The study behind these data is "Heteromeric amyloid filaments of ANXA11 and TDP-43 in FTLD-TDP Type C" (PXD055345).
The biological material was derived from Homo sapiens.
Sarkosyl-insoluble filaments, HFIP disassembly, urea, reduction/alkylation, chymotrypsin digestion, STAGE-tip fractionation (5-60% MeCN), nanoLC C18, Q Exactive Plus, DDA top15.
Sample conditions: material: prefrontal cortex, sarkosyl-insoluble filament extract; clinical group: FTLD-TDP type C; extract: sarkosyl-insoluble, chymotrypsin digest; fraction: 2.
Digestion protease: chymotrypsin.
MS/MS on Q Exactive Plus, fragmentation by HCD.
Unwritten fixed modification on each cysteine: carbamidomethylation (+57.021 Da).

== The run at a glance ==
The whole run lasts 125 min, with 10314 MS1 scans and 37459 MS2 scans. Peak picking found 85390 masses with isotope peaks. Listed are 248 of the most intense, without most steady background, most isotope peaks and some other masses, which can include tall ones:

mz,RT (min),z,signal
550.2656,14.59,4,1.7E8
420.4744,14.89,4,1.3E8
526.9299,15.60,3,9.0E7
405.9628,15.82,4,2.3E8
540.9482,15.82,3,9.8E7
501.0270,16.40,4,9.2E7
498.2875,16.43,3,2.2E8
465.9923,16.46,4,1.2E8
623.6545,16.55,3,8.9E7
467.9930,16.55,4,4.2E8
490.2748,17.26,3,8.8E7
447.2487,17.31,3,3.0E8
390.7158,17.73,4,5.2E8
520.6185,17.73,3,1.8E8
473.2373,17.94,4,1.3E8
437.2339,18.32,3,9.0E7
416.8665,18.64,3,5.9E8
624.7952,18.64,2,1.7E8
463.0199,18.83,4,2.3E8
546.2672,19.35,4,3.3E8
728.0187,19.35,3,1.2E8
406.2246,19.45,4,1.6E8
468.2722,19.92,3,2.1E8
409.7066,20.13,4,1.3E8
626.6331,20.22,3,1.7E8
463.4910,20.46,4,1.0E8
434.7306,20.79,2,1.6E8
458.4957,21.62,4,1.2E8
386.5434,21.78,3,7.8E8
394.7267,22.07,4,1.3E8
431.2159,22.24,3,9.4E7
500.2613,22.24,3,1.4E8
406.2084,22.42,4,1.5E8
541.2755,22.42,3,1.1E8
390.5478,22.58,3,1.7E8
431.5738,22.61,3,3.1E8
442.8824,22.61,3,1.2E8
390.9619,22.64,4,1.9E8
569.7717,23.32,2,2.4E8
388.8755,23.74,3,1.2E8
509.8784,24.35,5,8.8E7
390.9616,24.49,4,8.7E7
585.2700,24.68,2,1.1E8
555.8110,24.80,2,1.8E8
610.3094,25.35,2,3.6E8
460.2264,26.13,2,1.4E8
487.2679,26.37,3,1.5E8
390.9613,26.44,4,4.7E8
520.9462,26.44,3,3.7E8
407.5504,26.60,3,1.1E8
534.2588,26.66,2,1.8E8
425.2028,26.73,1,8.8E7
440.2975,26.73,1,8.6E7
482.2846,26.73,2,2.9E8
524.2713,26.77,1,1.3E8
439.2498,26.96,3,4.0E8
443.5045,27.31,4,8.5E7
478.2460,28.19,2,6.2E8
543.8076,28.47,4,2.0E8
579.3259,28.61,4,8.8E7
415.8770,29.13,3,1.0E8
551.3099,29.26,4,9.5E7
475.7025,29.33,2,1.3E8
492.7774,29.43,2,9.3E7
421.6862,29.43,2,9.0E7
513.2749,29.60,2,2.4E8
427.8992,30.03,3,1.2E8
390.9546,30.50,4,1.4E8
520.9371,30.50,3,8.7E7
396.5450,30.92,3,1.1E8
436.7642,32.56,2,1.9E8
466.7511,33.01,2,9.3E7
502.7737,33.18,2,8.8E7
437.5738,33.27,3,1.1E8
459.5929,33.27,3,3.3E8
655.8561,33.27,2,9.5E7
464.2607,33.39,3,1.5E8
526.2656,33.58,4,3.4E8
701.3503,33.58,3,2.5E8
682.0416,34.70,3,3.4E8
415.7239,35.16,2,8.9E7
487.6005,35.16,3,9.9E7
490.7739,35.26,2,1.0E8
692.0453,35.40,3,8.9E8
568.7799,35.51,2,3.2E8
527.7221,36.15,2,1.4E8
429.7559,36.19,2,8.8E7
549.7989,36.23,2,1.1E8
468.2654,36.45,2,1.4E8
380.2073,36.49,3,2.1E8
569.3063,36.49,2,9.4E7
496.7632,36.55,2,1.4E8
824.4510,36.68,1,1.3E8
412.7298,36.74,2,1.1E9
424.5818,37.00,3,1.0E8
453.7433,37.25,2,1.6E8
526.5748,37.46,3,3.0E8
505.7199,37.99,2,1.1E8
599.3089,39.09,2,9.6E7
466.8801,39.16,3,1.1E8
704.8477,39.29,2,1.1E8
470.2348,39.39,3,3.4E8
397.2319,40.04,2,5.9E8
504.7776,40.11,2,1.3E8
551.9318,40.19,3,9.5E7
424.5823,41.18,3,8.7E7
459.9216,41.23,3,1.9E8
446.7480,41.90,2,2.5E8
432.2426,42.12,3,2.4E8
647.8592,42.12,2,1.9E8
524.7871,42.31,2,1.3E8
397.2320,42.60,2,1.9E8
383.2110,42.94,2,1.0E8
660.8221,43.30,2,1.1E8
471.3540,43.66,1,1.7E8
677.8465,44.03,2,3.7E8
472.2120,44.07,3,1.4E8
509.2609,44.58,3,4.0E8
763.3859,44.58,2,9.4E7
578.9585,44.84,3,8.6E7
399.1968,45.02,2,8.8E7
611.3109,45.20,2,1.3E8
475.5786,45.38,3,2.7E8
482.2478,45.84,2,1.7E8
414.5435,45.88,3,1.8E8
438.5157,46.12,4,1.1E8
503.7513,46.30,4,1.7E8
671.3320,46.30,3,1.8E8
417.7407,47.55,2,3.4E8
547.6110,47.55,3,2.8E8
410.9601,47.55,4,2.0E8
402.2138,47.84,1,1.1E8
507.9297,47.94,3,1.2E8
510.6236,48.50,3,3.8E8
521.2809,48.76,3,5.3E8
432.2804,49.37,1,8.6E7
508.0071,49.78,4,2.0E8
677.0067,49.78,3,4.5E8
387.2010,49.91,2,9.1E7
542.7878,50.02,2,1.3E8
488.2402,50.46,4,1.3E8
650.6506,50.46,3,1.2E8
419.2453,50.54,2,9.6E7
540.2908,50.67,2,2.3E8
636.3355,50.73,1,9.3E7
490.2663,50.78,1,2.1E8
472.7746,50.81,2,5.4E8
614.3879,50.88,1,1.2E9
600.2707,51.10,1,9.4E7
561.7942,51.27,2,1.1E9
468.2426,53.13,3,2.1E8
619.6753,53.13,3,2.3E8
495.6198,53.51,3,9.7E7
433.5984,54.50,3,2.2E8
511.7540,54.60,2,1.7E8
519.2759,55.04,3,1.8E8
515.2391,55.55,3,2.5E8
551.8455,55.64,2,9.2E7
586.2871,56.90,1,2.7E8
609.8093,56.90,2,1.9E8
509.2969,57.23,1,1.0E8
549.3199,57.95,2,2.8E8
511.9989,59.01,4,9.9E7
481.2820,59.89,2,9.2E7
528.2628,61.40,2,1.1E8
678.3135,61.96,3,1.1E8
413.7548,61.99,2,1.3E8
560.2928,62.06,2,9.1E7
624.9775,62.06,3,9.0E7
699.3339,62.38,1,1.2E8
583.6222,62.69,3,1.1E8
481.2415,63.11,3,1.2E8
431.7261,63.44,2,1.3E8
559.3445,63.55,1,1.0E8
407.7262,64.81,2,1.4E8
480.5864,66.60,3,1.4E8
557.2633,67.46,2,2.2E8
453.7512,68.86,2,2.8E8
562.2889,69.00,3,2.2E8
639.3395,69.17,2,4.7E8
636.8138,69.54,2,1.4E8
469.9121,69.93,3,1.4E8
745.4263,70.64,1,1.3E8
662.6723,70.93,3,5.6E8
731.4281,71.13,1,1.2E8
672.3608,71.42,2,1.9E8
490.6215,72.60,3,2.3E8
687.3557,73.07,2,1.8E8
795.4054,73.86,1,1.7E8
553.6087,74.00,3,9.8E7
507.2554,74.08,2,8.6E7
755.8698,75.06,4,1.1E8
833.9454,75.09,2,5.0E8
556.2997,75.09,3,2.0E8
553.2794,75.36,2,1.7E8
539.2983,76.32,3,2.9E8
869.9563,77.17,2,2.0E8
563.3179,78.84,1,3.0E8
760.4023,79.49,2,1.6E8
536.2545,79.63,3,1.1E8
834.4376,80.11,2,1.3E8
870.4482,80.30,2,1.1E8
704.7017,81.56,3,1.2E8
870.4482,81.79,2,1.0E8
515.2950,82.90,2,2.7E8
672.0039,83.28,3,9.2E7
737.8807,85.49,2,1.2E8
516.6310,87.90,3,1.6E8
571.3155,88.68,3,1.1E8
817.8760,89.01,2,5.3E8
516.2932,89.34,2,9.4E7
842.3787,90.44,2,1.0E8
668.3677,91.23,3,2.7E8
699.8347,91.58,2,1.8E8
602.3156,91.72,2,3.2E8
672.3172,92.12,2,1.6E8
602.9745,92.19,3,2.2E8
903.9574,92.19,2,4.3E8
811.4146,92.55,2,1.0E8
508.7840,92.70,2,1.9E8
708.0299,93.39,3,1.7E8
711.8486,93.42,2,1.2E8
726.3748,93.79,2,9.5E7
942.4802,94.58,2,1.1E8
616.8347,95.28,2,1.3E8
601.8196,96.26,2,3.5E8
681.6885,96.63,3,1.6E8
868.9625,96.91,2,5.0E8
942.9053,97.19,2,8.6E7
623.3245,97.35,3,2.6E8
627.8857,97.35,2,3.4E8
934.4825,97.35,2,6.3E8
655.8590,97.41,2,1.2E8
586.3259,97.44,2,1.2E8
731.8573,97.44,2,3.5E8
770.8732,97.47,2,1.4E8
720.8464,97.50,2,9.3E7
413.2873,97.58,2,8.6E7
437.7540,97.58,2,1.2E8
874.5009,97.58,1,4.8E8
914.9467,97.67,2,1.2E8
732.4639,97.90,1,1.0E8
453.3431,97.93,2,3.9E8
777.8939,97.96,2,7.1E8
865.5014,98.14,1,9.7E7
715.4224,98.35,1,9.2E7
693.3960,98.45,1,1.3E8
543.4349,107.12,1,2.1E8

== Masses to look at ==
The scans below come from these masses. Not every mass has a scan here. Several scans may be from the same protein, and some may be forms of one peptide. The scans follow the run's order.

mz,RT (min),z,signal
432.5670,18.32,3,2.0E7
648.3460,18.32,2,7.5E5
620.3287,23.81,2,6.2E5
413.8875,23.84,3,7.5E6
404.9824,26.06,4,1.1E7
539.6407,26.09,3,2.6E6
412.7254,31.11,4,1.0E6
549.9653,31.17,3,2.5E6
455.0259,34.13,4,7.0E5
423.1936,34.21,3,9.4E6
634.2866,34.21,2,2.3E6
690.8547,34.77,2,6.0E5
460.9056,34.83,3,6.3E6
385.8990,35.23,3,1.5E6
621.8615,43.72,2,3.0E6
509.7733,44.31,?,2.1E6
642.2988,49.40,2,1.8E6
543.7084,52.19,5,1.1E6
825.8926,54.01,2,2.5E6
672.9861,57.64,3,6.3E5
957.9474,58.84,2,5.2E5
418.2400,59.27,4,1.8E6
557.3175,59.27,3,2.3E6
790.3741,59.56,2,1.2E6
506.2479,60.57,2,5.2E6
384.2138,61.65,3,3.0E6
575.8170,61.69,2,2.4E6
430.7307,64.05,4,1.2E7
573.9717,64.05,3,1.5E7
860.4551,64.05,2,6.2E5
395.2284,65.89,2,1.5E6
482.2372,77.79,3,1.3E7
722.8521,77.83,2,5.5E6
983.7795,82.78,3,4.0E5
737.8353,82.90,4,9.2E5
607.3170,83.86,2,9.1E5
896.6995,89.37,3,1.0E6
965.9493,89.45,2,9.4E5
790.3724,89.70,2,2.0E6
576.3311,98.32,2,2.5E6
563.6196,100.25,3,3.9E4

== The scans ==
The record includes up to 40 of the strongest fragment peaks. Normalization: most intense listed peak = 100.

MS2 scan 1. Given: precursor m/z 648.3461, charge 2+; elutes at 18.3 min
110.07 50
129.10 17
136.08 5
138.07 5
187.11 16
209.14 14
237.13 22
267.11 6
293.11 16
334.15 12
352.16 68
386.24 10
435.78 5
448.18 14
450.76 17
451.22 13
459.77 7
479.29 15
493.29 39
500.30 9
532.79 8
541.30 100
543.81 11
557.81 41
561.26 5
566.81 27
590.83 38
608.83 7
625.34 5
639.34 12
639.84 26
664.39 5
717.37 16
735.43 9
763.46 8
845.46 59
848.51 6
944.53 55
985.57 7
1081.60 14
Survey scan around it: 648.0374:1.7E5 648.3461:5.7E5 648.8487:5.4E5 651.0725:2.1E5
Candidate peptides:
* DVHVKRIHEY: 0.99
Protein: Glycogen phosphorylase, brain form (PYGB, P11216)
Ions assigned: 110.07 -> imm. H, 136.08 -> imm. Y, 187.11 -> a2, 209.14 -> internal VH-28, 237.13 -> internal VH, 267.11 -> internal HE, 293.11 -> y2-18, 334.15 -> b3-18, 352.16 -> b3, 448.18 -> y3, 493.29 -> b8^2+, 541.30 -> y8^2+, 557.81 -> b9^2+, 561.26 -> y4, 590.83 -> y9^2+, 639.34 -> p-18^2+, 639.84 -> p-17^2+, 717.37 -> y5, 735.43 -> b6, 845.46 -> y6, 848.51 -> b7, 944.53 -> y7, 985.57 -> b8, 1081.60 -> y8

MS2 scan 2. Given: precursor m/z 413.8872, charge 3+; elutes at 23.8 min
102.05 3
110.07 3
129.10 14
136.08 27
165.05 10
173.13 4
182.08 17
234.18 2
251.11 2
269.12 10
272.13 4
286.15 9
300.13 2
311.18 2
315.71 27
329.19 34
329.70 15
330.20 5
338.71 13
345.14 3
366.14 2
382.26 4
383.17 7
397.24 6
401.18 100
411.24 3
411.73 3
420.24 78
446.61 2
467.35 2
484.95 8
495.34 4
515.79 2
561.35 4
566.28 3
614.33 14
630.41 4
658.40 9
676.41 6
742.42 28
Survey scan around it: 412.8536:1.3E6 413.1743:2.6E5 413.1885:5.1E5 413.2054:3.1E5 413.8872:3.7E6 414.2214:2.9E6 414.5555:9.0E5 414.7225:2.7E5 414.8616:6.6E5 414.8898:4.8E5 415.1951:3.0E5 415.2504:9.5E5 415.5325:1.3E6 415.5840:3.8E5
Candidate peptides:
* ERDPKRIYY: 0.99
Protein: Glycogen phosphorylase, brain form (PYGB, P11216)
Ions assigned: 102.05 -> a1, 136.08 -> imm. Y, 182.08 -> y1, 269.12 -> b2-17, 272.13 -> internal RD, 286.15 -> b2, 345.14 -> y2, 382.26 -> internal PKR, 383.17 -> b3-18, 401.18 -> b3, 411.73 -> y6-17^2+, 420.24 -> y6^2+, 495.34 -> internal PKRI, 561.35 -> internal KRIY, 614.33 -> y4, 658.40 -> internal PKRIY, 742.42 -> y5

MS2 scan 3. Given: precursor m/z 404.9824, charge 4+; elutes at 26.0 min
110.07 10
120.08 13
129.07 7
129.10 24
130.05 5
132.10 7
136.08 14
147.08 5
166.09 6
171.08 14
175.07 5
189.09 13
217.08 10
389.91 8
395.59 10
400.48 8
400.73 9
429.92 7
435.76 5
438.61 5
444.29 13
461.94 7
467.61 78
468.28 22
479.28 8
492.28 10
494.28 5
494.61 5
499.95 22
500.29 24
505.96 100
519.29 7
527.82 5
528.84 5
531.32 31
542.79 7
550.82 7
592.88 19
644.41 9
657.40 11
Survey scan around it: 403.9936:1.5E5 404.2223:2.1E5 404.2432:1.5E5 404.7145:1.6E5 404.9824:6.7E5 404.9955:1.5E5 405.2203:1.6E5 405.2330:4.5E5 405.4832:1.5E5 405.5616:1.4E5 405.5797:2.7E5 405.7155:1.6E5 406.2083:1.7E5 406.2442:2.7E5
Candidate peptides:
* TDSEKRKQISVRGL: 0.99
Protein: Glycogen phosphorylase, brain form (PYGB, P11216)
Ions assigned: 132.10 -> y1, 189.09 -> a2, 217.08 -> b2, 395.59 -> y10^3+, 400.48 -> p-18^4+, 400.73 -> p-17^4+, 438.61 -> y11^3+, 444.29 -> y4, 467.61 -> y12^3+, 505.96 -> y13^3+, 528.84 -> y9^2+, 531.32 -> y5, 592.88 -> y10^2+, 644.41 -> y6, 657.40 -> y11^2+

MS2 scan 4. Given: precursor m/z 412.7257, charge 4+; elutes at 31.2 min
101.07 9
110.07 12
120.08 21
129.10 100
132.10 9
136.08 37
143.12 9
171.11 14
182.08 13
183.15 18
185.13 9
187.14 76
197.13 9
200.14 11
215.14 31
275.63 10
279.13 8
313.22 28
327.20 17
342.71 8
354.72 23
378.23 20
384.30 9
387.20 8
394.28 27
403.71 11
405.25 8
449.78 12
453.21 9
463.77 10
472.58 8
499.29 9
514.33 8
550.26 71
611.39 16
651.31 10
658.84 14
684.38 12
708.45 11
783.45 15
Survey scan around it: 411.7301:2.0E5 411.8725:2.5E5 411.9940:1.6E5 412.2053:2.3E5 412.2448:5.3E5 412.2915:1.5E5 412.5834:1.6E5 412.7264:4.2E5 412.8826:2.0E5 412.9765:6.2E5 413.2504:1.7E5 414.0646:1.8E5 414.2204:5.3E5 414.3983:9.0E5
Candidate peptides:
* TLVKDRNVATPRDY: 0.90
Protein: Glycogen phosphorylase, brain form (PYGB, P11216) (or a close relative)
Ions assigned: 136.08 -> imm. Y, 182.08 -> y1, 187.14 -> a2, 197.13 -> b2-18, 215.14 -> b2, 275.63 -> y4^2+, 453.21 -> y3, 463.77 -> b8^2+, 499.29 -> b9^2+, 550.26 -> y4, 651.31 -> y5, 658.84 -> y11-18^2+

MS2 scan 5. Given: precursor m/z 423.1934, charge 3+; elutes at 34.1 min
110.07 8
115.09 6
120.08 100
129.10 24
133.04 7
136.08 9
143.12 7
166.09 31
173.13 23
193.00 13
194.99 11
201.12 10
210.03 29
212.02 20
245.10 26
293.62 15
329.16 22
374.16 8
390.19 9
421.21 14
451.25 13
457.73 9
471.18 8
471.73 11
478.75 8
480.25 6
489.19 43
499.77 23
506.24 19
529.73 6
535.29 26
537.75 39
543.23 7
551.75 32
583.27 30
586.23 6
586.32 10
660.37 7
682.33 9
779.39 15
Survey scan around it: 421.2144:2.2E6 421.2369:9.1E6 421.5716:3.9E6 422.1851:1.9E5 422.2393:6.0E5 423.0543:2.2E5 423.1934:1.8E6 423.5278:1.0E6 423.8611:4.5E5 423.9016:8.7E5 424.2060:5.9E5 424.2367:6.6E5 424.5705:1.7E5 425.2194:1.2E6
Candidate peptides:
* GCRDPVRTCF: 0.99
Protein: Glycogen phosphorylase, brain form (PYGB, P11216)
Ions assigned: 120.08 -> imm. F, 133.04 -> imm. C(cam), 166.09 -> y1, 245.10 -> b4^2+, 293.62 -> b5^2+, 374.16 -> b3, 421.21 -> b7^2+, 471.18 -> b4-18, 471.73 -> b8^2+, 489.19 -> b4, 543.23 -> b9-17^2+, 551.75 -> b9^2+, 583.27 -> y4, 586.23 -> b5, 682.33 -> y5, 779.39 -> y6

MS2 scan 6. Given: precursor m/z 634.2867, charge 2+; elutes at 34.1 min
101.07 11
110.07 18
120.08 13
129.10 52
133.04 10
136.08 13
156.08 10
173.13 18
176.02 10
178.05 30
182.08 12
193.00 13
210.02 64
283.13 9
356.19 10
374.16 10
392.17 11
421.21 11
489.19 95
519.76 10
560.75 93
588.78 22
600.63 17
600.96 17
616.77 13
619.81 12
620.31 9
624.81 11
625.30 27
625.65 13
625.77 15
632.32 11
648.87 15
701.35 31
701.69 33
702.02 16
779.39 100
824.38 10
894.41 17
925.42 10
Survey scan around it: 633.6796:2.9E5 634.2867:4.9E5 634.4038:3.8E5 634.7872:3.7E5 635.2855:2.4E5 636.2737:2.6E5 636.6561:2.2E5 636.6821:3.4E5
Same neutral mass as scan 5, at another charge and at about the same time. Shared peaks include that scan's b3, b4, b7^2+ and y6.
Candidate peptides:
* GCRDPVRTCF: 0.90
Protein: Glycogen phosphorylase, brain form (PYGB, P11216)
Ions assigned: 120.08 -> imm. F, 133.04 -> imm. C(cam), 374.16 -> b3, 421.21 -> b7^2+, 489.19 -> b4, 779.39 -> y6, 824.38 -> b7-17, 894.41 -> y7, 925.42 -> b8-17

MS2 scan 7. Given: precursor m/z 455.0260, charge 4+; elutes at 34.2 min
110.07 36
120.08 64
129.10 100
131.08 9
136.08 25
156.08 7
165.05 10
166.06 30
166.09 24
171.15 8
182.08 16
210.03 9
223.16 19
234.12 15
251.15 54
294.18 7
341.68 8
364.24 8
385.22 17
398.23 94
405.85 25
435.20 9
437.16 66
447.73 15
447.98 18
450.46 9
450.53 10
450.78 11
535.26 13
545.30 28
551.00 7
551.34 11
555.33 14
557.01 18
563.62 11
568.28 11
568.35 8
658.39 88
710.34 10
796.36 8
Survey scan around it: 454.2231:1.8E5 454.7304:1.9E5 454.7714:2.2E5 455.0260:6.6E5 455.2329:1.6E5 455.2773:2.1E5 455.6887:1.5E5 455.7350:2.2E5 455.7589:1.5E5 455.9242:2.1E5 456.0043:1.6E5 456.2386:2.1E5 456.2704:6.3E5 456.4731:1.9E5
Candidate peptides:
* IRDVAKVKQENKLKF selected as M+1: 0.90
Protein: Glycogen phosphorylase, brain form (PYGB, P11216) (or a close relative)
Ions assigned: 120.08 -> imm. F, 166.09 -> y1, 294.18 -> y2, 385.22 -> b3, 551.00 -> b14^3+, 551.34 -> b14^3+ 13C, 555.33 -> b5, 658.39 -> y11-17^2+

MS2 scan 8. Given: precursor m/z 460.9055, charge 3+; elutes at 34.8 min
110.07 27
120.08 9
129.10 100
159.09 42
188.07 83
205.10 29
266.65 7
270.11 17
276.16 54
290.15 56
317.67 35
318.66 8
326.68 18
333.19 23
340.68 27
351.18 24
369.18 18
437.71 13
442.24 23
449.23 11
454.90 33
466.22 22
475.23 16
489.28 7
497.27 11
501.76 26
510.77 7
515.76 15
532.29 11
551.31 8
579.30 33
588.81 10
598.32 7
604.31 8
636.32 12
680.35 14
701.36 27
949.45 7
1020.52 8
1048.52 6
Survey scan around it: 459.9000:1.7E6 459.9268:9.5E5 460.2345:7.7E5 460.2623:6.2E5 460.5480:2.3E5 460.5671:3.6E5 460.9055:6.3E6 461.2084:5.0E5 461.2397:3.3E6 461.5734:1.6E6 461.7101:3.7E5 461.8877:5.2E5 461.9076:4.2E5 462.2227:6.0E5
Candidate peptides:
* GRVEHTPDGVKW: 0.99
Protein: Glycogen phosphorylase, brain form (PYGB, P11216)
Ions assigned: 110.07 -> imm. H, 159.09 -> imm. W, 205.10 -> y1, 270.11 -> internal PDG, 290.15 -> b5^2+, 333.19 -> y2, 340.68 -> b6^2+, 351.18 -> y6^2+, 369.18 -> internal PDGV, 437.71 -> b8-18^2+, 442.24 -> b4, 454.90 -> p-18^3+, 466.22 -> b9-18^2+, 475.23 -> b9^2+, 489.28 -> y4, 497.27 -> internal PDGVK, 515.76 -> b10-18^2+, 551.31 -> a5, 579.30 -> b5, 588.81 -> b11^2+, 604.31 -> y5, 680.35 -> b6, 701.36 -> y6, 949.45 -> b9, 1020.52 -> a10, 1048.52 -> b10

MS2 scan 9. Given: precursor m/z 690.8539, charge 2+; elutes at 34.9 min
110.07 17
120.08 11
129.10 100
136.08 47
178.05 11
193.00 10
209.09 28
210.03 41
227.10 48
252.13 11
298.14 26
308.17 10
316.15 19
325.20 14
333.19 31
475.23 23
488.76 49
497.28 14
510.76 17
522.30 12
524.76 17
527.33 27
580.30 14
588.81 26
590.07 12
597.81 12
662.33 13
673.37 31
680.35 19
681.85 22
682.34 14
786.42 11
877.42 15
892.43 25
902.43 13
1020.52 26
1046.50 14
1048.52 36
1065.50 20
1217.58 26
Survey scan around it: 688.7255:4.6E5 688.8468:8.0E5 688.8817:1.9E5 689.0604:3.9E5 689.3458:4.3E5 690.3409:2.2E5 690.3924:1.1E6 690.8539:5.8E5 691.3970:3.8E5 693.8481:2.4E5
The same neutral mass as scan 8, at another charge and at about the same time. Recurring here: scan 8's b6, b9^2+, b10, b11^2+ and y2.
Candidate peptides:
* GRVEHTPDGVKW: 0.90
Protein: Glycogen phosphorylase, brain form (PYGB, P11216)
Ions assigned: 110.07 -> imm. H, 333.19 -> y2, 475.23 -> b9^2+, 524.76 -> b10^2+, 580.30 -> b11-17^2+, 588.81 -> b11^2+, 680.35 -> b6, 681.85 -> p-18^2+, 682.34 -> p-17^2+, 892.43 -> b8, 1020.52 -> a10, 1048.52 -> b10

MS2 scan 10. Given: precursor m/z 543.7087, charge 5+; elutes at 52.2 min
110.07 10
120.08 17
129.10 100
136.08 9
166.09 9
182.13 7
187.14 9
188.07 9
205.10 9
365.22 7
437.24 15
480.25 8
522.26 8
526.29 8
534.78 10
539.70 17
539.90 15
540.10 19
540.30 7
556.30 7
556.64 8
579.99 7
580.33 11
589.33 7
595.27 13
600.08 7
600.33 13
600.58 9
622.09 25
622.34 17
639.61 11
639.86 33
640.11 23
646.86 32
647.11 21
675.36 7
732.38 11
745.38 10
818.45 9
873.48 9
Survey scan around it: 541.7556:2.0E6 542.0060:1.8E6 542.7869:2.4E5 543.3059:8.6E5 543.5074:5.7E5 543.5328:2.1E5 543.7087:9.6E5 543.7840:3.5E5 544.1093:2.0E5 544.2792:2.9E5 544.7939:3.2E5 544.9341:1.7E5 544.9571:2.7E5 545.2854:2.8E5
Candidate peptides: not identified

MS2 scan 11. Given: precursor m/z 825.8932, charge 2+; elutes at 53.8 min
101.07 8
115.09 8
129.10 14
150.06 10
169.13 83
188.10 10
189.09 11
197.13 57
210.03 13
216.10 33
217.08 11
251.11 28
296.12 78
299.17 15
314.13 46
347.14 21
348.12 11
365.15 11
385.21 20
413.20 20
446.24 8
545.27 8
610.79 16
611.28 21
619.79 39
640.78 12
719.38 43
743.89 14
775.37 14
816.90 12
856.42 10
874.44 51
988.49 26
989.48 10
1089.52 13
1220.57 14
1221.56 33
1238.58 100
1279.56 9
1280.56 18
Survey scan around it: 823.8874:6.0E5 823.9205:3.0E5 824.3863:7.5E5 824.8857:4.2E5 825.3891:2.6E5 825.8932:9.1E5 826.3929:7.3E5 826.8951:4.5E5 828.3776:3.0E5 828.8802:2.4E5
Candidate peptides:
* DTPVPGYKNNTVNTM: 0.90
Protein: Glycogen phosphorylase, brain form (PYGB, P11216)
Ions assigned: 150.06 -> y1, 169.13 -> internal PV-28, 188.10 -> internal NT-28, 189.09 -> a2, 197.13 -> internal PV, 216.10 -> internal NT, 217.08 -> b2, 251.11 -> y2, 296.12 -> b3-18, 314.13 -> b3, 347.14 -> y3-18, 348.12 -> y3-17, 365.15 -> y3, 385.21 -> a4, 413.20 -> b4, 610.79 -> y11-18^2+, 611.28 -> y11-17^2+, 619.79 -> y11^2+, 1220.57 -> y11-18, 1221.56 -> y11-17, 1238.58 -> y11

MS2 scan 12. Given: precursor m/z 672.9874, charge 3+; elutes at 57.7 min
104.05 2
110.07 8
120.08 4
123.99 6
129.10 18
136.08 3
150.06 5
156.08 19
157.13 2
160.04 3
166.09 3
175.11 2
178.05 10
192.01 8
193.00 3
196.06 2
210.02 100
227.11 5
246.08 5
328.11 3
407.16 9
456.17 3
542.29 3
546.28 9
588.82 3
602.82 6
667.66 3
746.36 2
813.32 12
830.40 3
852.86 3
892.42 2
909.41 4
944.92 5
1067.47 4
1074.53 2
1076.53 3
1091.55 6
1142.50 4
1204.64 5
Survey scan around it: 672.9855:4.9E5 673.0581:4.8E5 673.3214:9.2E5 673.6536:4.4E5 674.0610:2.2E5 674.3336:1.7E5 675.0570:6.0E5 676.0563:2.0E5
Candidate peptides:
* KALSDRFSGEIPDDQMAH: 0.90
Protein: Zinc finger FYVE domain-containing protein 1 (ZFYVE1, Q9HBF4)
Ions assigned: 104.05 -> imm. M, 110.07 -> imm. H, 120.08 -> imm. F, 156.08 -> y1, 227.11 -> y2, 328.11 -> internal PDD, 407.16 -> y7^2+, 456.17 -> internal PDDQ, 546.28 -> b10^2+, 602.82 -> b11^2+, 813.32 -> y7, 830.40 -> b15^2+, 852.86 -> y15^2+, 909.41 -> y16^2+, 944.92 -> y17^2+, 1074.53 -> b10-17, 1091.55 -> b10, 1204.64 -> b11

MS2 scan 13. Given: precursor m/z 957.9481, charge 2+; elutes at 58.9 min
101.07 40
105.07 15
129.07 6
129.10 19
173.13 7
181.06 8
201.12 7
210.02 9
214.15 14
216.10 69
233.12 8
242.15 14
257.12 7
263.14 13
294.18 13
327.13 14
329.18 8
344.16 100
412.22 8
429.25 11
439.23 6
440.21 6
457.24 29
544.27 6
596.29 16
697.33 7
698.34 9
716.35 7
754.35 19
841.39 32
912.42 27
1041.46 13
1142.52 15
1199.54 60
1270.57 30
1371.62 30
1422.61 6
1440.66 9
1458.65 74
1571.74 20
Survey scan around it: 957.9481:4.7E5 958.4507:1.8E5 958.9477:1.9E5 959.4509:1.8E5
Candidate peptides:
* SQQISTAGTEASGTGNMKF: 0.99
Protein: Glycogen phosphorylase, brain form (PYGB, P11216)
Ions assigned: 101.07 -> imm. Q, 129.07 -> internal AG, 173.13 -> internal IS-28, 201.12 -> internal IS, 214.15 -> internal QI-28, 216.10 -> b2, 242.15 -> internal QI, 257.12 -> internal QQ, 294.18 -> y2, 327.13 -> b3-17, 329.18 -> internal QIS, 344.16 -> b3, 429.25 -> a4, 439.23 -> b4-18, 440.21 -> b4-17, 457.24 -> b4, 544.27 -> b5, 596.29 -> y5, 697.33 -> y6, 698.34 -> b7-18, 716.35 -> b7, 754.35 -> y7, 841.39 -> y8, 912.42 -> y9, 1041.46 -> y10, 1142.52 -> y11, 1199.54 -> y12, 1270.57 -> y13, 1371.62 -> y14, 1458.65 -> y15, 1571.74 -> y16

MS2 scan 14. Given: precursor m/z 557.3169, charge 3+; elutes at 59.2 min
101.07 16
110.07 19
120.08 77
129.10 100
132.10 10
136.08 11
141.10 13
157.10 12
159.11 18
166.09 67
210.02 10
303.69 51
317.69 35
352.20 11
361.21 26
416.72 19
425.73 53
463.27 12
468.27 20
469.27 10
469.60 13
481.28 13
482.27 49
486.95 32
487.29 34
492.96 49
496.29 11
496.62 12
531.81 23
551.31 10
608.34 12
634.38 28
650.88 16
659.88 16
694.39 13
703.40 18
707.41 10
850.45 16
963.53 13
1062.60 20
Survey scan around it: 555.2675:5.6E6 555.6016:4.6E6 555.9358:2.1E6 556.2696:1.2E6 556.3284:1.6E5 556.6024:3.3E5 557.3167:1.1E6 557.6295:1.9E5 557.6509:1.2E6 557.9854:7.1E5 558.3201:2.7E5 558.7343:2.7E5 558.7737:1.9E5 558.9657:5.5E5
Candidate peptides:
* GVARIHSEIVKQSVF: 0.99
Protein: Glycogen phosphorylase, brain form (PYGB, P11216)
Ions assigned: 101.07 -> imm. Q, 110.07 -> imm. H, 120.08 -> imm. F, 129.10 -> a2, 157.10 -> b2, 166.09 -> y1, 317.69 -> b6^2+, 352.20 -> b7-18^2+, 361.21 -> b7^2+, 416.72 -> b8-18^2+, 425.73 -> b8^2+, 482.27 -> b9^2+, 531.81 -> b10^2+, 551.31 -> p-18^3+, 608.34 -> y5, 634.38 -> b6, 650.88 -> b12-18^2+, 659.88 -> b12^2+, 694.39 -> b13-18^2+, 703.40 -> b13^2+, 707.41 -> y6, 850.45 -> b8, 963.53 -> b9, 1062.60 -> b10

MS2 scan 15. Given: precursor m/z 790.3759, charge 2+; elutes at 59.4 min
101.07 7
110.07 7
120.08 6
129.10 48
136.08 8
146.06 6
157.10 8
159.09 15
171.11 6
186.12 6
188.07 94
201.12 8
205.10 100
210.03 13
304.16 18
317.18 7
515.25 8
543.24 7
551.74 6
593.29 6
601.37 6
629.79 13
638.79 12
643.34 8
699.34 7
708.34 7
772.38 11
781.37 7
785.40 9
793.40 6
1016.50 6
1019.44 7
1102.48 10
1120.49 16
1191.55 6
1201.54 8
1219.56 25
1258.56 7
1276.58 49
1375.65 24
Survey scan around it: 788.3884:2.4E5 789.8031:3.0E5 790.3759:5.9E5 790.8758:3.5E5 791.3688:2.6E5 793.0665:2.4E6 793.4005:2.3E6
Candidate peptides:
* KTSPTQESCTVGVW: 0.99
Protein: Zinc finger FYVE domain-containing protein 1 (ZFYVE1, Q9HBF4)
Ions assigned: 101.07 -> imm. Q, 129.10 -> internal VG-28, 157.10 -> internal VG, 159.09 -> imm. W, 201.12 -> internal TV, 205.10 -> y1, 304.16 -> y2, 317.18 -> b3, 543.24 -> internal PTQES, 551.74 -> b10-18^2+, 629.79 -> b12-18^2+, 638.79 -> b12^2+, 643.34 -> b6, 772.38 -> b7, 781.37 -> p-18^2+, 1019.44 -> b9, 1102.48 -> b10-18, 1120.49 -> b10, 1219.56 -> b11, 1276.58 -> b12, 1375.65 -> b13

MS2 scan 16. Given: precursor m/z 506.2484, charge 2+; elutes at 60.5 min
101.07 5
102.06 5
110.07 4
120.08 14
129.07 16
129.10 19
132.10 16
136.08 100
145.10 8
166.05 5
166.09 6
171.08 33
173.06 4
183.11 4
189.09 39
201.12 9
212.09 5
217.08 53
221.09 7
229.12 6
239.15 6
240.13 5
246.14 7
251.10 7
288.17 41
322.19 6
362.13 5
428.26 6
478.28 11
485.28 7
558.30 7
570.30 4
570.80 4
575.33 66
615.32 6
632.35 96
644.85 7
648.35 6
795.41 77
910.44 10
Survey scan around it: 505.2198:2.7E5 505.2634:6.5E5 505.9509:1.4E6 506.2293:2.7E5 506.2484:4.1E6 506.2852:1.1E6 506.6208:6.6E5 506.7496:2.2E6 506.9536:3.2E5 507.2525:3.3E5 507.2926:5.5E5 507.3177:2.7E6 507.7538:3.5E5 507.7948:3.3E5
Candidate peptides:
* TDYGPGVRF: 0.99
Protein: F-box only protein 2 (FBXO2, Q9UK22)
Ions assigned: 120.08 -> imm. F, 136.08 -> imm. Y, 166.09 -> y1, 189.09 -> a2, 217.08 -> b2, 221.09 -> internal YG, 288.17 -> y5^2+, 322.19 -> y2, 362.13 -> b3-18, 478.28 -> y4, 558.30 -> y5-17, 575.33 -> y5, 615.32 -> y6-17, 632.35 -> y6, 795.41 -> y7, 910.44 -> y8

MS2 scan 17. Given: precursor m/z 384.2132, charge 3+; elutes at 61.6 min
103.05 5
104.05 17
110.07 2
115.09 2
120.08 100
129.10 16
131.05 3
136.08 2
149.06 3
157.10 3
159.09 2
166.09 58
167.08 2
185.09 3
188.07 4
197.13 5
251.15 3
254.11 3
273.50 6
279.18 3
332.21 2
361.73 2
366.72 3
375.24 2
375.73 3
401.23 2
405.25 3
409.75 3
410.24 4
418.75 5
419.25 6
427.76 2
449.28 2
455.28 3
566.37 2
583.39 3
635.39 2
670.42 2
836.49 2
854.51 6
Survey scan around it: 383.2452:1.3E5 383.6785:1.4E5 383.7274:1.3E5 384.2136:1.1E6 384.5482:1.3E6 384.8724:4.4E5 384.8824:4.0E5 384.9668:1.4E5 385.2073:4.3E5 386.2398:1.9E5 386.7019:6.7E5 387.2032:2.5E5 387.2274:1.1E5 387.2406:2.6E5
Candidate peptides:
* KVKINPSSMF: 0.90
Protein: Glycogen phosphorylase, brain form (PYGB, P11216) (or a close relative)
Ions assigned: 104.05 -> imm. M, 120.08 -> imm. F, 157.10 -> internal PS-28, 166.09 -> y1, 167.08 -> internal PS-18, 185.09 -> internal PS, 332.21 -> b6-17^2+, 375.24 -> b7-18^2+, 375.73 -> b7-17^2+, 418.75 -> b8-18^2+, 419.25 -> b8-17^2+, 427.76 -> b8^2+, 566.37 -> b5-17, 583.39 -> b5, 836.49 -> b8-18, 854.51 -> b8

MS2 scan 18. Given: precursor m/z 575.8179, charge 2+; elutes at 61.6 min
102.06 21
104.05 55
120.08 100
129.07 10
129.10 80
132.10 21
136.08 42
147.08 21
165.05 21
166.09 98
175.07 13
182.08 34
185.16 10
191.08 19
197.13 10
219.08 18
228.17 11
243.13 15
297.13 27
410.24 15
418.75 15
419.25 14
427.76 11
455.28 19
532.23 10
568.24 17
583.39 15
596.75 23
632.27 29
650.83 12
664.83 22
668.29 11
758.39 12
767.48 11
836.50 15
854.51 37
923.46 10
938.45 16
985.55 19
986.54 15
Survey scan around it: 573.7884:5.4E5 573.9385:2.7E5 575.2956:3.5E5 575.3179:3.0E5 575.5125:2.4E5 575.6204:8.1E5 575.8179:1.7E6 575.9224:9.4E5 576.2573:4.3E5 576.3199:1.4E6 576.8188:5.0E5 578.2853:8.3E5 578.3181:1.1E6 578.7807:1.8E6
The same neutral mass as scan 17, in a different charge state and at about the same time. Shared peaks include that scan's b5, b8, b8^2+ and y1.
Candidate peptides:
* KVKINPSSMF: 0.99
Protein: Glycogen phosphorylase, brain form (PYGB, P11216) (or a close relative)
Ions assigned: 104.05 -> imm. M, 120.08 -> imm. F, 147.08 -> internal SS-28, 166.09 -> y1, 175.07 -> internal SS, 191.08 -> internal SM-28, 219.08 -> internal SM, 228.17 -> b2, 297.13 -> y2, 418.75 -> b8-18^2+, 419.25 -> b8-17^2+, 427.76 -> b8^2+, 568.24 -> y5, 583.39 -> b5, 767.48 -> b7, 836.50 -> b8-18, 854.51 -> b8, 923.46 -> y8, 985.55 -> b9

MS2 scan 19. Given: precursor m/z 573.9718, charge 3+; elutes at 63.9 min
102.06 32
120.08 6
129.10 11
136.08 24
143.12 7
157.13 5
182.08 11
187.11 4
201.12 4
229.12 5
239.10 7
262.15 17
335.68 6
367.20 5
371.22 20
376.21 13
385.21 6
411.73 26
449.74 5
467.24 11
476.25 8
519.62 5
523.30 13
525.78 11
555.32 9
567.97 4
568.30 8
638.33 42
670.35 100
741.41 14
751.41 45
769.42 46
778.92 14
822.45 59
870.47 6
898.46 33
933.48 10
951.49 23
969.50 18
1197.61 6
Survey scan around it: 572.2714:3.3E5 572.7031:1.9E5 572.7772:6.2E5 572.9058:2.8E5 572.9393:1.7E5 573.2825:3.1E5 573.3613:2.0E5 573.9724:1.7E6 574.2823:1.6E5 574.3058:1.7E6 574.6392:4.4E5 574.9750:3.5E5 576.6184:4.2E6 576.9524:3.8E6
Candidate peptides:
* GLRVEDVEALDRKGY: 0.99
Protein: Glycogen phosphorylase, brain form (PYGB, P11216)
Ions assigned: 102.06 -> imm. E, 136.08 -> imm. Y, 143.12 -> a2, 182.08 -> y1, 201.12 -> internal VE-28, 229.12 -> internal VE, 239.10 -> y2, 262.15 -> y4^2+, 335.68 -> b6^2+, 367.20 -> y3, 376.21 -> y6^2+, 385.21 -> b7^2+, 411.73 -> y7^2+, 449.74 -> b8^2+, 467.24 -> y8-18^2+, 476.25 -> y8^2+, 523.30 -> y4, 525.78 -> y9^2+, 555.32 -> b5, 567.97 -> p-18^3+, 568.30 -> p-17^3+, 638.33 -> y5, 670.35 -> b6, 741.41 -> b13^2+, 751.41 -> y6, 769.42 -> b7, 822.45 -> y7, 870.47 -> a8, 898.46 -> b8, 933.48 -> y8-18, 951.49 -> y8, 969.50 -> b9, 1197.61 -> b11

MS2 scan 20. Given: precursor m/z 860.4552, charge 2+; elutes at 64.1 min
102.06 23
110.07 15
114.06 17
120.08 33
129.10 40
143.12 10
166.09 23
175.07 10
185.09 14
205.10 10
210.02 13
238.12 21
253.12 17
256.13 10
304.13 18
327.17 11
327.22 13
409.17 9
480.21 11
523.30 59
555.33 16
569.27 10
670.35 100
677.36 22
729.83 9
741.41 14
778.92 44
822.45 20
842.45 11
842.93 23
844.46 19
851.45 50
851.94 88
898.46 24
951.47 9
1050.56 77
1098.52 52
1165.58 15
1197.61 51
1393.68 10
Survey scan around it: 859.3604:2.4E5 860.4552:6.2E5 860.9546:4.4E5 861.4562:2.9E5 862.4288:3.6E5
Same neutral mass as scan 19, at another charge and at about the same time. Shared peaks include that scan's b5, b6, b8, b11, b13^2+, y4 and y7.
Candidate peptides:
* GLRVEDVEALDRKGY: 0.99
Protein: Glycogen phosphorylase, brain form (PYGB, P11216)
Ions assigned: 102.06 -> imm. E, 143.12 -> a2, 327.22 -> b3, 523.30 -> y4, 555.33 -> b5, 670.35 -> b6, 677.36 -> b12^2+, 741.41 -> b13^2+, 822.45 -> y7, 851.45 -> p-18^2+, 851.94 -> p-17^2+, 898.46 -> b8, 1050.56 -> y9, 1165.58 -> y10, 1197.61 -> b11, 1393.68 -> y12

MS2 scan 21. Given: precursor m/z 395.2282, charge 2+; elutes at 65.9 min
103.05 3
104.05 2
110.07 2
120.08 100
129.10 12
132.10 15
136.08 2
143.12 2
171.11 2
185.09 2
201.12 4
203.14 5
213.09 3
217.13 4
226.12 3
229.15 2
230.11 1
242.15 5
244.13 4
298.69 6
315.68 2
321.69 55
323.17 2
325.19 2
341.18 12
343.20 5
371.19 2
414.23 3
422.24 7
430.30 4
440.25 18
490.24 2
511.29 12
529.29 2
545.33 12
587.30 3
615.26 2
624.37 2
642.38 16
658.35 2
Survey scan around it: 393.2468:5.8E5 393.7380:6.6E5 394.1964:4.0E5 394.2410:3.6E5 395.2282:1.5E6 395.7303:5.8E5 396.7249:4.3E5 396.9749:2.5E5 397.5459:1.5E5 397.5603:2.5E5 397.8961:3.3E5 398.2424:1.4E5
Candidate peptides:
* FPDKVAI: 0.80
* FPDKVAL: 0.15
Protein: Glycogen phosphorylase, brain form (PYGB, P11216) (or a close relative)
Ions assigned for the leading candidate: 120.08 -> imm. F, 132.10 -> y1, 143.12 -> internal VA-28, 171.11 -> internal VA, 185.09 -> internal PD-28, 203.14 -> y2, 213.09 -> internal PD, 217.13 -> a2, 244.13 -> internal DK, 321.69 -> y6^2+, 341.18 -> internal PDK, 343.20 -> internal DKV, 414.23 -> internal DKVA, 430.30 -> y4, 440.25 -> internal PDKV, 511.29 -> internal PDKVA, 545.33 -> y5, 624.37 -> y6-18, 642.38 -> y6, 658.35 -> b6

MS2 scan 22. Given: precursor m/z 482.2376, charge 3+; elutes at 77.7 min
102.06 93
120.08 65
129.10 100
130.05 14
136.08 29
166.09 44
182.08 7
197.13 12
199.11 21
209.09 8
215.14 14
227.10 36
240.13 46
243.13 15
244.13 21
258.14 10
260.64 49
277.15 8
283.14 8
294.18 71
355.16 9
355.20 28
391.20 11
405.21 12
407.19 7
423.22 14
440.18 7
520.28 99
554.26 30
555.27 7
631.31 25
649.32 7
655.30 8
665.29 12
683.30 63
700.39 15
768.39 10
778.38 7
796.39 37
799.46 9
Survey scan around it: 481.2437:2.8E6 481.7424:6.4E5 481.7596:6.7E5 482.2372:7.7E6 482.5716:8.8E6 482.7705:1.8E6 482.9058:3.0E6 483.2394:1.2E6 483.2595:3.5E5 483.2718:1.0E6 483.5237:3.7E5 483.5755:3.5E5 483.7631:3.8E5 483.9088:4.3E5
Candidate peptides:
* KDFYELEPEKF: 0.99
Protein: Glycogen phosphorylase, brain form (PYGB, P11216)
Ions assigned: 102.06 -> imm. E, 120.08 -> imm. F, 136.08 -> imm. Y, 166.09 -> y1, 215.14 -> internal EL-28, 227.10 -> b2-17, 240.13 -> internal EK-18, 243.13 -> internal EL, 244.13 -> b2, 258.14 -> internal EK, 260.64 -> y4^2+, 277.15 -> y2-17, 294.18 -> y2, 355.20 -> internal PEK, 391.20 -> b3, 405.21 -> y3-18, 423.22 -> y3, 440.18 -> internal FYE, 520.28 -> y4, 554.26 -> b4, 631.31 -> y5-18, 649.32 -> y5, 655.30 -> a5, 665.29 -> b5-18, 683.30 -> b5, 768.39 -> a6, 778.38 -> b6-18, 796.39 -> b6

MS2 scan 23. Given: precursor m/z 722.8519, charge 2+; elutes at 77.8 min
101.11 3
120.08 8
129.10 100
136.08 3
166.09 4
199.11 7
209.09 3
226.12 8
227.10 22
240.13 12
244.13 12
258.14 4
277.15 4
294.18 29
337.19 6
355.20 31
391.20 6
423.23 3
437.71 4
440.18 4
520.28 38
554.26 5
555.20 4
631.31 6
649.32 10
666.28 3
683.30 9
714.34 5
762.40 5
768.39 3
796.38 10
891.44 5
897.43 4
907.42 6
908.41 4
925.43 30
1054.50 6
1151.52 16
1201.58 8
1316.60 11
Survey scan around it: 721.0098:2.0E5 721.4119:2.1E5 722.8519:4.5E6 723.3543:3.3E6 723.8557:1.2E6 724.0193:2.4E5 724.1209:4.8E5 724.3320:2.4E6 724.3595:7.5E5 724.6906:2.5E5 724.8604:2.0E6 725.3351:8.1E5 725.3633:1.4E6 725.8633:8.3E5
Same neutral mass as scan 22, at another charge and at about the same time. Recurring here: scan 22's b4, b5, b6, y1, y2, y3, y4 and y5.
Candidate peptides:
* KDFYELEPEKF: 0.99
Protein: Glycogen phosphorylase, brain form (PYGB, P11216)
Ions assigned: 101.11 -> a1, 120.08 -> imm. F, 136.08 -> imm. Y, 166.09 -> y1, 226.12 -> b2-18, 227.10 -> b2-17, 240.13 -> internal EK-18, 244.13 -> b2, 258.14 -> internal EK, 277.15 -> y2-17, 294.18 -> y2, 337.19 -> internal PEK-18, 355.20 -> internal PEK, 391.20 -> b3, 423.23 -> y3, 437.71 -> y7-17^2+, 440.18 -> internal FYE, 520.28 -> y4, 554.26 -> b4, 555.20 -> internal DFYE, 631.31 -> y5-18, 649.32 -> y5, 666.28 -> b5-17, 683.30 -> b5, 714.34 -> p-17^2+, 762.40 -> y6, 768.39 -> a6, 796.38 -> b6, 891.44 -> y7, 897.43 -> a7, 907.42 -> b7-18, 908.41 -> b7-17, 925.43 -> b7, 1054.50 -> y8, 1151.52 -> b9, 1201.58 -> y9, 1316.60 -> y10

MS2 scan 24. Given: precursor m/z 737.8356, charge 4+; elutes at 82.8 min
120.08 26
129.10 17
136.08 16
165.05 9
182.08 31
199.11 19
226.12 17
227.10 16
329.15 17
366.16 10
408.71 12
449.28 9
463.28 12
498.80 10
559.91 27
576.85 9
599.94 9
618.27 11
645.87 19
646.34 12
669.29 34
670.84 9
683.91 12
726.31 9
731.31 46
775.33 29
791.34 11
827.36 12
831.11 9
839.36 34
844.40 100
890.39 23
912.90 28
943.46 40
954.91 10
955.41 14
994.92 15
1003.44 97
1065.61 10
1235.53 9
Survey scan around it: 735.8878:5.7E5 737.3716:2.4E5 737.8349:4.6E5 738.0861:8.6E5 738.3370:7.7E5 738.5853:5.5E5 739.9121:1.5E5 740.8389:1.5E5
Candidate peptides:
* KCQQEGLVPEGGVEEERDHWQQFY: 0.90
Protein: F-box only protein 2 (FBXO2, Q9UK22)
Ions assigned: 120.08 -> imm. F, 136.08 -> imm. Y, 182.08 -> y1, 199.11 -> internal PE-28, 227.10 -> internal PE, 329.15 -> y2, 366.16 -> b6^2+, 669.29 -> y16^3+, 731.31 -> b6, 827.36 -> b7-17, 844.40 -> b7, 890.39 -> y14^2+, 943.46 -> b8, 954.91 -> y15^2+, 955.41 -> y15^2+ 13C, 994.92 -> y16-17^2+, 1003.44 -> y16^2+

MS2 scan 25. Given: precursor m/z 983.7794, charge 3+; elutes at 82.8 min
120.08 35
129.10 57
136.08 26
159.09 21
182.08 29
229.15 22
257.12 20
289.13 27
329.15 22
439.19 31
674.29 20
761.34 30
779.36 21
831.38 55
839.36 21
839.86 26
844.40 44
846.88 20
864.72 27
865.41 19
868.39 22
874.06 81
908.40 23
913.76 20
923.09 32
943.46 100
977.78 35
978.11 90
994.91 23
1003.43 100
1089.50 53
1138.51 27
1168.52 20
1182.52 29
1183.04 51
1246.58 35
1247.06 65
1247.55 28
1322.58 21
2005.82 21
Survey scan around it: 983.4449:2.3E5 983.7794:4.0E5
Candidate peptides:
* KCQQEGLVPEGGVEEERDHWQQFY selected as M+1: 0.90
Protein: F-box only protein 2 (FBXO2, Q9UK22)
Ions assigned: 120.08 -> imm. F, 136.08 -> imm. Y, 159.09 -> imm. W, 182.08 -> y1, 257.12 -> internal QQ, 289.13 -> b2, 329.15 -> y2, 439.19 -> y3-18, 674.29 -> b5, 844.40 -> b7, 908.40 -> y6, 943.46 -> b8, 977.78 -> p-17^3+, 994.91 -> y16-17^2+, 1003.43 -> y16^2+, 1089.50 -> b19^2+, 1182.52 -> b20^2+, 1246.58 -> b21^2+

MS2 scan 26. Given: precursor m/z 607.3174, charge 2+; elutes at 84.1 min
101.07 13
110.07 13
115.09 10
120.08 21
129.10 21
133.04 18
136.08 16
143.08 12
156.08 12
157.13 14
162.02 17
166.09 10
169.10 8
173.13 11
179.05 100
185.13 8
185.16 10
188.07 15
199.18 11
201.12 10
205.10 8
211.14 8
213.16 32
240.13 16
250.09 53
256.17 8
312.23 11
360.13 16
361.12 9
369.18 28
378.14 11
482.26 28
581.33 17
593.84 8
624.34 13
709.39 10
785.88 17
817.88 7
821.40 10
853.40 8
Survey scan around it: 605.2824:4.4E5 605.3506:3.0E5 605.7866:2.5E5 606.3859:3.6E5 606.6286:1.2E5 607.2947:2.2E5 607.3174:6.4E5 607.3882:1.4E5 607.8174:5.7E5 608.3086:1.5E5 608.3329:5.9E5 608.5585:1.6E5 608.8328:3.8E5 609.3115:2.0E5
Candidate peptides:
* AALPAAELVQAC: 0.99
Protein: F-box only protein 2 (FBXO2, Q9UK22)
Ions assigned: 101.07 -> imm. Q, 115.09 -> a2, 133.04 -> imm. C(cam), 143.08 -> b2, 179.05 -> y1, 240.13 -> internal PAA, 250.09 -> y2, 256.17 -> b3, 360.13 -> y3-18, 361.12 -> y3-17, 369.18 -> internal PAAE, 378.14 -> y3, 482.26 -> internal PAAEL, 581.33 -> internal PAAELV, 624.34 -> b7

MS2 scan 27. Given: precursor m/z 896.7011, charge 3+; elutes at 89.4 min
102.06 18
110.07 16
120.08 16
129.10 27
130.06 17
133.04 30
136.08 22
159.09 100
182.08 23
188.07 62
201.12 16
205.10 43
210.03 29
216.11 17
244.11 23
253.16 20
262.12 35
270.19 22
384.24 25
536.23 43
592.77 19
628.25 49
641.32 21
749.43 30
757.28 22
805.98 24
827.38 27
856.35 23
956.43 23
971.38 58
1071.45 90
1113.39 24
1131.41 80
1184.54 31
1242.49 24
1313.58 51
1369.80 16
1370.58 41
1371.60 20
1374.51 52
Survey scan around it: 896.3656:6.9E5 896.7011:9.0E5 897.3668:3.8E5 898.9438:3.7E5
Candidate peptides:
* LRNPCGEEDLEGWCDVEHGGDGW selected as M+1: 0.99
Protein: F-box only protein 2 (FBXO2, Q9UK22)
Ions assigned: 102.06 -> imm. E, 110.07 -> imm. H, 133.04 -> imm. C(cam), 159.09 -> imm. W, 205.10 -> y1, 244.11 -> y2-18, 253.16 -> b2-17, 262.12 -> y2, 270.19 -> b2, 384.24 -> b3, 536.23 -> b9^2+, 592.77 -> b10^2+, 628.25 -> y6, 641.32 -> b5, 757.28 -> y7, 827.38 -> b7, 856.35 -> y8, 956.43 -> b8, 971.38 -> y9, 1071.45 -> b9, 1113.39 -> y10-18, 1131.41 -> y10, 1184.54 -> b10, 1313.58 -> b11, 1374.51 -> y12

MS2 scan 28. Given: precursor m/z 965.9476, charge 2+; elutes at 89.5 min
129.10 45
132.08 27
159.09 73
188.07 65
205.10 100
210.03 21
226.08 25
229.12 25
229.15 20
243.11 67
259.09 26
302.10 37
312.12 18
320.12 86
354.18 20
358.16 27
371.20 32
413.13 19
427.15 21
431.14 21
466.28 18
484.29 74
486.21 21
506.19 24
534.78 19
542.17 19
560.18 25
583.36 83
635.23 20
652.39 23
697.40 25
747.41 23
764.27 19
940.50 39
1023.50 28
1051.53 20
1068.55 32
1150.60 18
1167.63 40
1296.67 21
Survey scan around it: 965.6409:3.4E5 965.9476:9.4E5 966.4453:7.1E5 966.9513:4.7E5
Candidate peptides:
* NQKIVNGWQVEEADDW: 0.99
Protein: Glycogen phosphorylase, brain form (PYGB, P11216)
Ions assigned: 159.09 -> imm. W, 205.10 -> y1, 226.08 -> b2-17, 229.12 -> internal VE, 243.11 -> b2, 259.09 -> internal EE, 302.10 -> internal ADD, 320.12 -> y2, 354.18 -> b3-17, 371.20 -> b3, 431.14 -> internal EADD, 466.28 -> b4-18, 484.29 -> b4, 506.19 -> y4, 534.78 -> b9^2+, 583.36 -> b5, 635.23 -> y5, 697.40 -> b6, 764.27 -> y6, 940.50 -> b8, 1051.53 -> b9-17, 1068.55 -> b9, 1150.60 -> b10-17, 1167.63 -> b10, 1296.67 -> b11

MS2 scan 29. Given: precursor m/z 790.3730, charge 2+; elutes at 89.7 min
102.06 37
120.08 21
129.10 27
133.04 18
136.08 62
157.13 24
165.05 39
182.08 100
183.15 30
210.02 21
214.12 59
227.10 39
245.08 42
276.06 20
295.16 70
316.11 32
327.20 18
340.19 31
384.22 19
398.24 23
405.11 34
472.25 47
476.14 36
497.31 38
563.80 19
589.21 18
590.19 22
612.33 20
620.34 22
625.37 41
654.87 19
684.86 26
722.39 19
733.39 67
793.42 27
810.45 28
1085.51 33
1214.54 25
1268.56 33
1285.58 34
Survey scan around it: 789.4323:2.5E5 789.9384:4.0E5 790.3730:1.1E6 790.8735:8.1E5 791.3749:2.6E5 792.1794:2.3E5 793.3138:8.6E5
Candidate peptides:
* VNLGLQNACDEAIY: 0.99
Protein: Glycogen phosphorylase, brain form (PYGB, P11216)
Ions assigned: 102.06 -> imm. E, 133.04 -> imm. C(cam), 136.08 -> imm. Y, 182.08 -> y1, 214.12 -> b2, 245.08 -> internal DE, 276.06 -> internal CD, 295.16 -> y2, 316.11 -> internal DEA, 327.20 -> b3, 384.22 -> b4, 398.24 -> internal NLGL, 405.11 -> internal CDE, 476.14 -> internal ACDE, 497.31 -> b5, 625.37 -> b6, 722.39 -> b7-17, 793.42 -> b8-17, 810.45 -> b8, 1085.51 -> b10, 1214.54 -> b11, 1268.56 -> b12-17, 1285.58 -> b12

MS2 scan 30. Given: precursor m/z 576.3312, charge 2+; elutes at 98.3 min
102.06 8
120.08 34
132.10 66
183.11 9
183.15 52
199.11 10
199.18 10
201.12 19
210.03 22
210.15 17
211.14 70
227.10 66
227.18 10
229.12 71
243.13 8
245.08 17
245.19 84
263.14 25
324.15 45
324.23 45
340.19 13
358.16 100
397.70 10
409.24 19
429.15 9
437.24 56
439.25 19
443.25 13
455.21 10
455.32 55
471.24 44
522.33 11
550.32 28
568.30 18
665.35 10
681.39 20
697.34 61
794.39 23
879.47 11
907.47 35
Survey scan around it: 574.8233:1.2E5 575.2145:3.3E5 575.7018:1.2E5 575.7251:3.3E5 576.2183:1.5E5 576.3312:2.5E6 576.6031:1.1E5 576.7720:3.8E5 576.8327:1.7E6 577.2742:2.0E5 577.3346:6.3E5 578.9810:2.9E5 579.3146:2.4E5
Candidate peptides:
* LDELPEPLLL: 0.99
Protein: F-box only protein 2 (FBXO2, Q9UK22)
Ions assigned: 102.06 -> imm. E, 132.10 -> y1, 183.15 -> internal LP-28, 199.11 -> internal PE-28, 201.12 -> a2, 211.14 -> internal LP, 227.10 -> internal PE, 227.18 -> y2-18, 229.12 -> b2, 243.13 -> internal EL, 245.08 -> internal DE, 245.19 -> y2, 324.15 -> internal PEP, 324.23 -> internal PLL, 340.19 -> internal ELP, 358.16 -> b3, 437.24 -> internal LPEP, 443.25 -> a4, 455.21 -> internal DELP, 455.32 -> y4, 471.24 -> b4, 550.32 -> internal PEPLL, 568.30 -> b5, 697.34 -> b6, 794.39 -> b7, 879.47 -> a8, 907.47 -> b8

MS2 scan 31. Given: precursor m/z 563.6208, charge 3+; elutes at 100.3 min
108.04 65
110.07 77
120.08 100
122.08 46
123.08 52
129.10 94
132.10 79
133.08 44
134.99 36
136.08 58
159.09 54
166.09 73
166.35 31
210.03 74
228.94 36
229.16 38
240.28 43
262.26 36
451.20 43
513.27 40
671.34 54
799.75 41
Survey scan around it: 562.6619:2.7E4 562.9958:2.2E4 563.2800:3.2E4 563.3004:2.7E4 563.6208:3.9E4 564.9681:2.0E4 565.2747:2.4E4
Candidate peptides: unknown

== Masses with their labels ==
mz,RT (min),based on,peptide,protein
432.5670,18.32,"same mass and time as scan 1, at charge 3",DVHVKRIHEY,PYGB
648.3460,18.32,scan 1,DVHVKRIHEY,PYGB
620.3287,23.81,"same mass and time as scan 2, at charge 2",ERDPKRIYY,PYGB
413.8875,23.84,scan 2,ERDPKRIYY,PYGB
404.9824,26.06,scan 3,TDSEKRKQISVRGL,PYGB
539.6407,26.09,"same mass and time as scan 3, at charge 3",TDSEKRKQISVRGL,PYGB
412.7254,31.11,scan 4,TLVKDRNVATPRDY,PYGB (or a close relative)
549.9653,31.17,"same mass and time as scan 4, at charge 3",TLVKDRNVATPRDY,PYGB (or a close relative)
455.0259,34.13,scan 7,IRDVAKVKQENKLKF selected as M+1,PYGB (or a close relative)
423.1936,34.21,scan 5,GCRDPVRTCF,PYGB
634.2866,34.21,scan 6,GCRDPVRTCF,PYGB
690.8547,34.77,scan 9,GRVEHTPDGVKW,PYGB
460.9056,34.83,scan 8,GRVEHTPDGVKW,PYGB
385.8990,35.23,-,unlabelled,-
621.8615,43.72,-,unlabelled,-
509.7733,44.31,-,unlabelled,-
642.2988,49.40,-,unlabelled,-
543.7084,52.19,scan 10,unlabelled,-
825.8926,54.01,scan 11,DTPVPGYKNNTVNTM,PYGB
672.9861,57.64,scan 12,KALSDRFSGEIPDDQMAH,ZFYVE1
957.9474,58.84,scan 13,SQQISTAGTEASGTGNMKF,PYGB
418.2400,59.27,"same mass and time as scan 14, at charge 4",GVARIHSEIVKQSVF,PYGB
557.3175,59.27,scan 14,GVARIHSEIVKQSVF,PYGB
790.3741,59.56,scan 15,KTSPTQESCTVGVW,ZFYVE1
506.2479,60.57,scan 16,TDYGPGVRF,FBXO2
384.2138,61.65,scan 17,KVKINPSSMF,PYGB (or a close relative)
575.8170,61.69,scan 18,KVKINPSSMF,PYGB (or a close relative)
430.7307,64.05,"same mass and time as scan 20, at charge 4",GLRVEDVEALDRKGY,PYGB
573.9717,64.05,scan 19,GLRVEDVEALDRKGY,PYGB
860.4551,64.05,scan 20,GLRVEDVEALDRKGY,PYGB
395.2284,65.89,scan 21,FPDKVAI (I or L uncertain),PYGB (or a close relative)
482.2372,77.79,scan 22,KDFYELEPEKF,PYGB
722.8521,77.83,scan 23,KDFYELEPEKF,PYGB
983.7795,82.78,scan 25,KCQQEGLVPEGGVEEERDHWQQFY selected as M+1,FBXO2
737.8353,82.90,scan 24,KCQQEGLVPEGGVEEERDHWQQFY,FBXO2
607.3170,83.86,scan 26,AALPAAELVQAC,FBXO2
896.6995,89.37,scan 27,LRNPCGEEDLEGWCDVEHGGDGW selected as M+1,FBXO2
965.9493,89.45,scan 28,NQKIVNGWQVEEADDW,PYGB
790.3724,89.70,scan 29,VNLGLQNACDEAIY,PYGB
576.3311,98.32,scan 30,LDELPEPLLL,FBXO2
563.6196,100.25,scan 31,unlabelled,-

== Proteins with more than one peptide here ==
- Scans 1, 2, 3, 4, 5, 6, 7, 8, 9, 11, 13, 14, 17, 18, 19, 20, 21, 22, 23, 28 and 29: 16 peptides of Glycogen phosphorylase, brain form (PYGB, P11216). These scans cover residues 6-19, 39-52, 77-85, 101-114, 168-183, 205-216, 228-242, 318-327, 330-336, 455-480, 532-546, 555-574, 664-682 and 713-727 of its 843 residues. 4 of the peptides could also come from a close relative.
- Scans 12 and 15: 2 peptides of Zinc finger FYVE domain-containing protein 1 (ZFYVE1, Q9HBF4). These scans cover residues 209-222 and 401-418 of its 777 residues.
- Scans 16, 24, 25, 26, 27 and 30: 5 peptides of F-box only protein 2 (FBXO2, Q9UK22). These scans cover residues 47-56, 60-71, 91-114, 124-146 and 258-266 of its 296 residues.